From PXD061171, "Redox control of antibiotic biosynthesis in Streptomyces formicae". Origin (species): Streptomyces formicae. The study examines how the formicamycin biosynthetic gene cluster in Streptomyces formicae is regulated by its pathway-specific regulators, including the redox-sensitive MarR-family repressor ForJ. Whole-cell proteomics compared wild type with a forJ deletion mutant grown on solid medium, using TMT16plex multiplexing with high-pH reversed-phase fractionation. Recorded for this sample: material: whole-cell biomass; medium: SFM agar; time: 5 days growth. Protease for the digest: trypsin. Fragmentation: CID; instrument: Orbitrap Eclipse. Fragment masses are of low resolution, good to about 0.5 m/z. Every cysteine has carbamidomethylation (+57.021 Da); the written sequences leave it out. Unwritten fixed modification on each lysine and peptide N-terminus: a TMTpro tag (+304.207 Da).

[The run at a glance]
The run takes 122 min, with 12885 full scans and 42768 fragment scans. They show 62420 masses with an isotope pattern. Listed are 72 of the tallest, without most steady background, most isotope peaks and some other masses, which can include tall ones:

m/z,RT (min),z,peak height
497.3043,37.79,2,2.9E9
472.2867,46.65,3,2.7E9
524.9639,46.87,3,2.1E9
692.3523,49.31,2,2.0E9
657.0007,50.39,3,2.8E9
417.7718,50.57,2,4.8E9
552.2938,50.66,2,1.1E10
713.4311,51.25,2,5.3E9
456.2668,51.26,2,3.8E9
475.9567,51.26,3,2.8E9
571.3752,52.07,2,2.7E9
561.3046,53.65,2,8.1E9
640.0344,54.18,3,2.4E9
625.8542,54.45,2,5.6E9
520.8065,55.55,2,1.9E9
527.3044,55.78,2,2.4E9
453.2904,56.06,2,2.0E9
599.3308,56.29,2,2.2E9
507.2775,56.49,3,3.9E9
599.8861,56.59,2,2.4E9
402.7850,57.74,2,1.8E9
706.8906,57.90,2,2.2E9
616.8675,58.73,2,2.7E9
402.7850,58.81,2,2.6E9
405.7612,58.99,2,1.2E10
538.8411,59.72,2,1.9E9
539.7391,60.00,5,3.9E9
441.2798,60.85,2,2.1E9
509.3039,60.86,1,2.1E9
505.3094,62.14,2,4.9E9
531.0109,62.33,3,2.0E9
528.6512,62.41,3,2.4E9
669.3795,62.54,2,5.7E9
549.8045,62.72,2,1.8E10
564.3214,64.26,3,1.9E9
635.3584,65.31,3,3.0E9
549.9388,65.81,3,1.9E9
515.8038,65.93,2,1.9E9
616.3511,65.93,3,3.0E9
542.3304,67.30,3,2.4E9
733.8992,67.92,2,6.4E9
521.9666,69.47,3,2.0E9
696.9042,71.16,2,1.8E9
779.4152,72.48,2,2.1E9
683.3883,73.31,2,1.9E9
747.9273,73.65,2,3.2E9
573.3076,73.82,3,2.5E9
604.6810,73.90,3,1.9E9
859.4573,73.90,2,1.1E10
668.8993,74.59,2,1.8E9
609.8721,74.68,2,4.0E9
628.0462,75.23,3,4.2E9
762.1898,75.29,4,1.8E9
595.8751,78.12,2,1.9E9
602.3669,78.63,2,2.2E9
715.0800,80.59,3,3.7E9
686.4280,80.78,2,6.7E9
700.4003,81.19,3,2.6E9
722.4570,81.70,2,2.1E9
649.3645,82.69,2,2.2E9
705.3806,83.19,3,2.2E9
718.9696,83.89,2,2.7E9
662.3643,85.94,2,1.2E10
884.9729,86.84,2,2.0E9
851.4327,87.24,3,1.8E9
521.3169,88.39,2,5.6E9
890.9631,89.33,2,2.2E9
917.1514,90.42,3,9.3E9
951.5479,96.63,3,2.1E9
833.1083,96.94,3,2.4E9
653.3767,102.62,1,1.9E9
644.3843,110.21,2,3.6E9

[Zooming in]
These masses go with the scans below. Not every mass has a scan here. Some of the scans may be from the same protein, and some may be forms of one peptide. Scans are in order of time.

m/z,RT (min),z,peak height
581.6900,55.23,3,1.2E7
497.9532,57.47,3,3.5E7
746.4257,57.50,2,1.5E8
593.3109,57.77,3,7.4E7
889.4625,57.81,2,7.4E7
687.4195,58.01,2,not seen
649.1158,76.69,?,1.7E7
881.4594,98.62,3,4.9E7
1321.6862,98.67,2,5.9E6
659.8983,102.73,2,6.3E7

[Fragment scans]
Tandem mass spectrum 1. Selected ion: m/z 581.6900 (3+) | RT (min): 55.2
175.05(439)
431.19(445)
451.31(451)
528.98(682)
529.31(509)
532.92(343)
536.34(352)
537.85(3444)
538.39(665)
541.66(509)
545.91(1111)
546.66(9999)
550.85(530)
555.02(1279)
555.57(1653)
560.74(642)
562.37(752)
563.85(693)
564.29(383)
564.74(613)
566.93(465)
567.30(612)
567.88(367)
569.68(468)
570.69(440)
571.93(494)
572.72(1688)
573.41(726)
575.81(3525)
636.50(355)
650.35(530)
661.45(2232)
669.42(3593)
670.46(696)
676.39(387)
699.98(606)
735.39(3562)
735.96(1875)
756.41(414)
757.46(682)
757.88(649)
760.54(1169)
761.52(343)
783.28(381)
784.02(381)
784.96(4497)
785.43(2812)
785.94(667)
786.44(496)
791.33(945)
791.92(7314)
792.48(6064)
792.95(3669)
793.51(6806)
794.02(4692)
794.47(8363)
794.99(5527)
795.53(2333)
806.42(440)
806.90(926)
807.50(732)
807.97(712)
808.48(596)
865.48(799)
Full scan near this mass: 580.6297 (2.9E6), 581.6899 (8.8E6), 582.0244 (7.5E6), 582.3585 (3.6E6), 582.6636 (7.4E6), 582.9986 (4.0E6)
Ion assignments: 175.05 y1 | 669.42 y7 | 562.37 b3 | 661.45 b4 | 760.54 b5 | 537.85 b8^2 | 699.98 b12^2 | 735.39 b13^2 | 784.96 b14^2 | 575.81 p-H2O^3 | 670.46 y7 iso1 | 761.52 b5 iso1
Rank 1: SVAVVTGRPAGVAVR, 0.99
Source protein: Trehalose 6-phosphate phosphatase (KY5_3677c, A0A291QB58)

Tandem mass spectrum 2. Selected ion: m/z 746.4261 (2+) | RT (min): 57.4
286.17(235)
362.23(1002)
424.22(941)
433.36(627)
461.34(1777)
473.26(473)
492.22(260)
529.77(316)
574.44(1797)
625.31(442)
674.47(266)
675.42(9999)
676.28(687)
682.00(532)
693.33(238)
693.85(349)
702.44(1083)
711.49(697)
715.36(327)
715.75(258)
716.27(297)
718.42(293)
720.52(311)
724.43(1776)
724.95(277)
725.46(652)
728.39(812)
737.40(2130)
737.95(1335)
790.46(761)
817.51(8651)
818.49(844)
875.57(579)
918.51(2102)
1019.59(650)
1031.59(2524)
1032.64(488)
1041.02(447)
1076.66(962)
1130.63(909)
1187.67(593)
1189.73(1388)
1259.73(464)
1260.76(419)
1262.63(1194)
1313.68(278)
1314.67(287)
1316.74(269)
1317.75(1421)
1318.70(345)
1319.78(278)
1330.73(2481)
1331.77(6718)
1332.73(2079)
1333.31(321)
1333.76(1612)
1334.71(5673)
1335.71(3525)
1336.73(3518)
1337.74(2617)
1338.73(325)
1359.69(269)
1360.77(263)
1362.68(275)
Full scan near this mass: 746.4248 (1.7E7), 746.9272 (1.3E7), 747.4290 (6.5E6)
Ion assignments: 473.26 y4 | 675.42 y6 | 790.46 y7 | 1031.59 y9 | 1130.63 y10 | 362.23 b1 | 461.34 b2 | 702.44 b4 | 817.51 b5 | 1019.59 b7 | 1076.66 b8 | 1189.73 b9 | 1317.75 b10 | 286.17 y2-NH3 | 433.36 a2 | 674.47 a4 | 574.44 b3 or y5 | 918.51 y8 or b6 | 737.40 p-H2O^2 | 676.28 y6 iso1 | 818.49 b5 iso1 | 1032.64 y9 iso1 | 1318.70 b10 iso1
Rank 1: GVLQDTTGIQR, 0.99
Source protein: Uncharacterized protein (KY5_2377, A0A291Q7B9)

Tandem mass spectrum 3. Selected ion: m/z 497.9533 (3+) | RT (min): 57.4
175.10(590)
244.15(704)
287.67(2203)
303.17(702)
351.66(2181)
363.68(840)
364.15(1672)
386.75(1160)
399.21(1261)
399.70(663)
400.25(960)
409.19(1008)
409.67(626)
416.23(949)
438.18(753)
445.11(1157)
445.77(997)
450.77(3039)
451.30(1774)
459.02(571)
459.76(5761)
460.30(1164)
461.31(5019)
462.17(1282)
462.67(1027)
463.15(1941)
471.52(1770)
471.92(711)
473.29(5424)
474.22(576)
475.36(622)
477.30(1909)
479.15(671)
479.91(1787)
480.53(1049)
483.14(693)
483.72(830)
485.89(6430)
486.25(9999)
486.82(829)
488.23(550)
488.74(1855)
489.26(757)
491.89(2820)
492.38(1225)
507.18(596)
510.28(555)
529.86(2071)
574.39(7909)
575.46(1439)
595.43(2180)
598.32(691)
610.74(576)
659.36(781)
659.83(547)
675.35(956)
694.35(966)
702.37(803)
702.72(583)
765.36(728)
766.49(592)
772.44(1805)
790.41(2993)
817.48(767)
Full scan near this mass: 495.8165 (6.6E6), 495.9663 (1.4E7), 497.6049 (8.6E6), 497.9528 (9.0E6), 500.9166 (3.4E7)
Same neutral mass as scan 2, in a different charge state and at about the same time. The peaks in common include that scan's b2, b4, b5, y4, y6 and y7.
Ion assignments: 175.10 y1 | 303.17 y2 | 416.23 y3 | 473.29 y4 | 675.35 y6 | 790.41 y7 | 461.31 b2 | 702.37 b4 | 817.48 b5 | 409.19 b5^2 | 510.28 b7^2 | 595.43 b9^2 | 659.36 b10^2 | 399.21 y3-NH3 | 772.44 y7-H2O | 529.86 b8-H2O^2 | 287.67 y5^2 or b3^2 | 450.77 b6-H2O^2 or y8-H2O^2 | 459.76 y8^2 or b6^2 | 574.39 y5 or b3 | 462.17 b2 iso1 | 474.22 y4 iso1
Rank 1: GVLQDTTGIQR, 0.99
Source protein: Uncharacterized protein (KY5_2377, A0A291Q7B9)

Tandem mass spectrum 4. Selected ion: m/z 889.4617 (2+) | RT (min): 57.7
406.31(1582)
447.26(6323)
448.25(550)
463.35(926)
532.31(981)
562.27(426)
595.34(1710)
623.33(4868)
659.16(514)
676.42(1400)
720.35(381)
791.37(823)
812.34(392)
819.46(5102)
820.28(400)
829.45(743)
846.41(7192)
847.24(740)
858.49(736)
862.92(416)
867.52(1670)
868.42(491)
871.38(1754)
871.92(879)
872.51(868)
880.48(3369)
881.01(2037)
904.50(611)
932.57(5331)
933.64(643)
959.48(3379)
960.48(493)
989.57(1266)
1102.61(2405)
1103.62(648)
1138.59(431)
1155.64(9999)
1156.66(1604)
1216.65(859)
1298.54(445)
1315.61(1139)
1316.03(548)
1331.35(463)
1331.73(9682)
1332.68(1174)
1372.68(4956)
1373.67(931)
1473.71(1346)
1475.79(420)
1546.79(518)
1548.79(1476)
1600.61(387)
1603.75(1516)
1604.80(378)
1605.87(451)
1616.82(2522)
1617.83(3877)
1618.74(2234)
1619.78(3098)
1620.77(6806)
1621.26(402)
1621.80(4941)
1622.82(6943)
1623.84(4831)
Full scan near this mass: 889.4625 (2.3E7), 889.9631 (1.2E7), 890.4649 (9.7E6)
Ion assignments: 447.26 y5 | 562.27 y6 | 676.42 y7 | 846.41 y9 | 959.48 y10 | 1155.64 y12 | 1315.61 y13 | 1372.68 y14 | 406.31 b1 | 463.35 b2 | 623.33 b3 | 720.35 b4 | 819.46 b5 | 932.57 b6 | 989.57 b7 | 1102.61 b8 | 1216.65 b9 | 1331.73 b10 | 1475.79 b12 | 1603.75 b14 | 829.45 y9-NH3 | 1138.59 y12-NH3 | 1298.54 y13-NH3 | 595.34 a3 | 791.37 a5 | 904.50 a6 | 880.48 p-H2O^2 | 448.25 y5 iso1 | 820.28 b5 iso1 | 847.24 y9 iso1 | 933.64 b6 iso1 | 960.48 y10 iso1 | 1103.62 b8 iso1 | 1156.66 y12 iso1 | 1332.68 b10 iso1 | 1373.67 y14 iso1 | 1604.80 b14 iso1
Rank 1: TGCPVIGINDSGGAR, 0.99
Source protein: Acetyl-coenzyme A carboxyl transferase alpha chain (KY5_5062c, A0A291QE44)

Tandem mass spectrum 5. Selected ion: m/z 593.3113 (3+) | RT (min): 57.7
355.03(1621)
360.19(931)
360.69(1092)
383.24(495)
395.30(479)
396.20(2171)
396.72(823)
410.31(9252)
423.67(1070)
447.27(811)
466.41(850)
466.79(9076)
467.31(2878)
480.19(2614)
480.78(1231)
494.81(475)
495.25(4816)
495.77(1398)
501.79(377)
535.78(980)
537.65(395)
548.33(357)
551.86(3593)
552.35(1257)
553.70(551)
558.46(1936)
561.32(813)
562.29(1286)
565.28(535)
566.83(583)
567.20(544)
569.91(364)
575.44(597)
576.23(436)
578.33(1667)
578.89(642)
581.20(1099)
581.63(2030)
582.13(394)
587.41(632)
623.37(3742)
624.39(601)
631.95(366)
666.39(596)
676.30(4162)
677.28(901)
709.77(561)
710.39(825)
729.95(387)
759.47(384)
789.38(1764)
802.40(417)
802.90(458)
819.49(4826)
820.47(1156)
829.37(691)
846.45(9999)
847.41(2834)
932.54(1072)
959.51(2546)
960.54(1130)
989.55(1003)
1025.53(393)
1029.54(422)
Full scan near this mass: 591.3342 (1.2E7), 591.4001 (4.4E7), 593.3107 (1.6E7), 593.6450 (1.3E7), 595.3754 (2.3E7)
Same neutral mass as scan 4, in a different charge state and at about the same time. Recurring here: scan 4's b5, b6, b7, y5, y6, y7, y9 and y10.
Ion assignments: 360.19 y4 | 447.27 y5 | 562.29 y6 | 676.30 y7 | 789.38 y8 | 395.30 y8^2 | 846.45 y9 | 423.67 y9^2 | 959.51 y10 | 480.19 y10^2 | 578.33 y12^2 | 623.37 b3 | 819.49 b5 | 410.31 b5^2 | 932.54 b6 | 466.79 b6^2 | 989.55 b7 | 495.25 b7^2 | 551.86 b8^2 | 666.39 b10^2 | 829.37 y9-NH3 | 624.39 b3 iso1 | 677.28 y7 iso1 | 820.47 b5 iso1 | 847.41 y9 iso1 | 960.54 y10 iso1
Rank 1: TGCPVIGINDSGGAR, 0.99
Source protein: Acetyl-coenzyme A carboxyl transferase alpha chain (KY5_5062c, A0A291QE44)

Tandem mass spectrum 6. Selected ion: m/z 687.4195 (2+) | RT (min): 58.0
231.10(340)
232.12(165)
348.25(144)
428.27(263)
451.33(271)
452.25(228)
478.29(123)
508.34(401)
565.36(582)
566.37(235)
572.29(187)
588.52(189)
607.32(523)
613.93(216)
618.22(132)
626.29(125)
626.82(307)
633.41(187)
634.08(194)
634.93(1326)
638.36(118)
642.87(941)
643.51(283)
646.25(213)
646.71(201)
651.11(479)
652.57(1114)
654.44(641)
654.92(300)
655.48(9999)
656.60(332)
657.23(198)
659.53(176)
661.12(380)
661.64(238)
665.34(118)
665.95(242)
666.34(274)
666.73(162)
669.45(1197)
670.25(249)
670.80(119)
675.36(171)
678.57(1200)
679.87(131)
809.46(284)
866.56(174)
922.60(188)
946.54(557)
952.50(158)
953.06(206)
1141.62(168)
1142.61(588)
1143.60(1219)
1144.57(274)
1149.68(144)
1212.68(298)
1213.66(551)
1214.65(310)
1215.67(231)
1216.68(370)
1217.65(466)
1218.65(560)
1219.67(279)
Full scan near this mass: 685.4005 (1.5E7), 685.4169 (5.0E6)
Ion assignments: 451.33 y1 | 508.34 y2 | 809.46 y5 | 565.36 b2 | 652.57 b3 | 678.57 p-H2O^2 | 566.37 b2 iso1
Rank 1: M[Oxidation]ISTIGK, 0.90
Source protein: Putative drug exporters of the RND superfamily (KY5_0283c, A0A291Q0P6)

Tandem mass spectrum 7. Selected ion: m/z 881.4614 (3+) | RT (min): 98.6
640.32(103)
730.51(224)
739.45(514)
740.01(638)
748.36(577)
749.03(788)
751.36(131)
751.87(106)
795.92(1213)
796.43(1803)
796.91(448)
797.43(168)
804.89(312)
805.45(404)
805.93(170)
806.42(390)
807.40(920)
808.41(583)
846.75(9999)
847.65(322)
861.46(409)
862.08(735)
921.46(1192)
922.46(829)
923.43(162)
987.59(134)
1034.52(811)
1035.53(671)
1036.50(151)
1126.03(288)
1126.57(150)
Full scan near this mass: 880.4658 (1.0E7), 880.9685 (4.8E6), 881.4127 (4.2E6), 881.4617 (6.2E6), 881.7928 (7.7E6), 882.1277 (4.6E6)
Ion assignments: 807.40 y7 | 921.46 y8 | 1034.52 y9 | 730.51 b4 | 748.36 b10^2 | 804.89 b11^2 | 861.46 b12^2 | 739.45 b10-H2O^2 | 795.92 b11-H2O^2 | 808.41 y7 iso1 | 922.46 y8 iso1 | 1035.53 y9 iso1
Rank 1: AQLIQEYEDTLLNPYTAAER, 0.90
Source protein: Acetyl-coenzyme A carboxyl transferase alpha chain (KY5_5062c, A0A291QE44)

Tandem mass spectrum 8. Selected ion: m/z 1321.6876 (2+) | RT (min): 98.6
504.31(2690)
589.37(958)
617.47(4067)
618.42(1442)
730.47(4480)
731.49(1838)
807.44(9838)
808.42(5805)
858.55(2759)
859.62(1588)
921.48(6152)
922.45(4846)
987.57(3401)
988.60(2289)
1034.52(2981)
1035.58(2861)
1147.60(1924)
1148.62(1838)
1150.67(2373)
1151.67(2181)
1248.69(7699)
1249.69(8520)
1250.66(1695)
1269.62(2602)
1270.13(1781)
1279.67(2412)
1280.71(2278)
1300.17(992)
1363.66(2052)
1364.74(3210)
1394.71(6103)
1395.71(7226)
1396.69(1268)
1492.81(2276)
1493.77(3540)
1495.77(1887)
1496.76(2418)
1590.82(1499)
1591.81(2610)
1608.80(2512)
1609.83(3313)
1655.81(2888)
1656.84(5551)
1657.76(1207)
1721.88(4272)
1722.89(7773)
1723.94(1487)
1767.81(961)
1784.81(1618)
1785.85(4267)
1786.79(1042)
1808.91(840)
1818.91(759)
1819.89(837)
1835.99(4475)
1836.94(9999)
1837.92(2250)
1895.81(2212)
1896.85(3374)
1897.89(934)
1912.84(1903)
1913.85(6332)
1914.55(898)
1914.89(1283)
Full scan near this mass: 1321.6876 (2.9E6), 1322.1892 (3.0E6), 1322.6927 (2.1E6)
Same neutral mass as scan 7, at another charge and at about the same time. Recurring here: that scan's b4, y7, y8 and y9.
Ion assignments: 807.44 y7 | 921.48 y8 | 1034.52 y9 | 1147.60 y10 | 1248.69 y11 | 1363.66 y12 | 1492.81 y13 | 1655.81 y14 | 1784.81 y15 | 1912.84 y16 | 504.31 b2 | 617.47 b3 | 730.47 b4 | 858.55 b5 | 987.57 b6 | 1150.67 b7 | 1279.67 b8 | 1394.71 b9 | 1495.77 b10 | 1608.80 b11 | 1721.88 b12 | 1835.99 b13 | 1767.81 y15-NH3 | 1895.81 y16-NH3 | 1590.82 b11-H2O | 1591.81 b11-NH3 | 1818.91 b13-NH3 | 589.37 a3 | 618.42 b3 iso1 | 731.49 b4 iso1 | 808.42 y7 iso1 | 859.62 b5 iso1 | 988.60 b6 iso1 | 1151.67 b7 iso1 | 1280.71 b8 iso1 | 1819.89 b13-NH3 iso1
Rank 1: AQLIQEYEDTLLNPYTAAER, 0.99
Source protein: Acetyl-coenzyme A carboxyl transferase alpha chain (KY5_5062c, A0A291QE44)

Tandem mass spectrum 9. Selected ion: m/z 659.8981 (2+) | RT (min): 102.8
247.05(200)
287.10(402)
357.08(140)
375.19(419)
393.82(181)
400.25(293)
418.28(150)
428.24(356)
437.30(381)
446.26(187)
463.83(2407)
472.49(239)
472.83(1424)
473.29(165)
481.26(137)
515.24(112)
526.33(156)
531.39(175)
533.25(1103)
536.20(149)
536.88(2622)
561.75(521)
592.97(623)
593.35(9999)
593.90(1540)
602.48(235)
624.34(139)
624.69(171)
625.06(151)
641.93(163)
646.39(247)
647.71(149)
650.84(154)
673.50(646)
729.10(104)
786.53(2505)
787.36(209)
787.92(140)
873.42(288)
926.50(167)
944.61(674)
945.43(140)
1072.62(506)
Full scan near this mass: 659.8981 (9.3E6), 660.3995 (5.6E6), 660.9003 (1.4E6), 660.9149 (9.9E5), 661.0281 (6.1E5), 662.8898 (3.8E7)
Ion assignments: 375.19 y3 | 446.26 y4 | 533.25 y5 | 646.39 y6 | 602.48 b3 | 673.50 b4 | 786.53 b5 | 944.61 b7 | 1072.62 b8 | 428.24 y4-H2O | 787.36 b5 iso1 | 945.43 b7 iso1
Rank 1: LLAAISAQLD, 0.99
Source protein: Trehalose 6-phosphate phosphatase (KY5_3677c, A0A291QB58)

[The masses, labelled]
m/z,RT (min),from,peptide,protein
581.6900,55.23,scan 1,SVAVVTGRPAGVAVR,Trehalose 6-phosphate phosphatase (A0A291QB58)
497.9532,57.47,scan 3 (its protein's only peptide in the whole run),GVLQDTTGIQR,Uncharacterized protein (A0A291Q7B9) (rests on one peptide)
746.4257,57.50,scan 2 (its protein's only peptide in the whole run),GVLQDTTGIQR,Uncharacterized protein (A0A291Q7B9) (rests on one peptide)
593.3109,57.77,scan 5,TGCPVIGINDSGGAR,Acetyl-coenzyme A carboxyl transferase alpha chain (A0A291QE44)
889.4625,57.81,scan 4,TGCPVIGINDSGGAR,Acetyl-coenzyme A carboxyl transferase alpha chain (A0A291QE44)
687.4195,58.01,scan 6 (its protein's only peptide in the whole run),M[Oxidation]ISTIGK,Putative drug exporters of the RND superfamily (A0A291Q0P6) (rests on one peptide)
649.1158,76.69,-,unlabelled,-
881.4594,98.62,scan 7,AQLIQEYEDTLLNPYTAAER,Acetyl-coenzyme A carboxyl transferase alpha chain (A0A291QE44)
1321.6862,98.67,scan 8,AQLIQEYEDTLLNPYTAAER,Acetyl-coenzyme A carboxyl transferase alpha chain (A0A291QE44)
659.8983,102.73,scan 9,LLAAISAQLD,Trehalose 6-phosphate phosphatase (A0A291QB58)

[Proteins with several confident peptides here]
- Scans 1 and 9: 2 peptides of Trehalose 6-phosphate phosphatase (KY5_3677c, A0A291QB58). These scans cover residues 75-89 and 278-287 of its 287 residues.
- Scans 4, 5, 7 and 8: 2 peptides of Acetyl-coenzyme A carboxyl transferase alpha chain (KY5_5062c, A0A291QE44). These scans cover residues 126-140 and 465-484 of its 524 residues.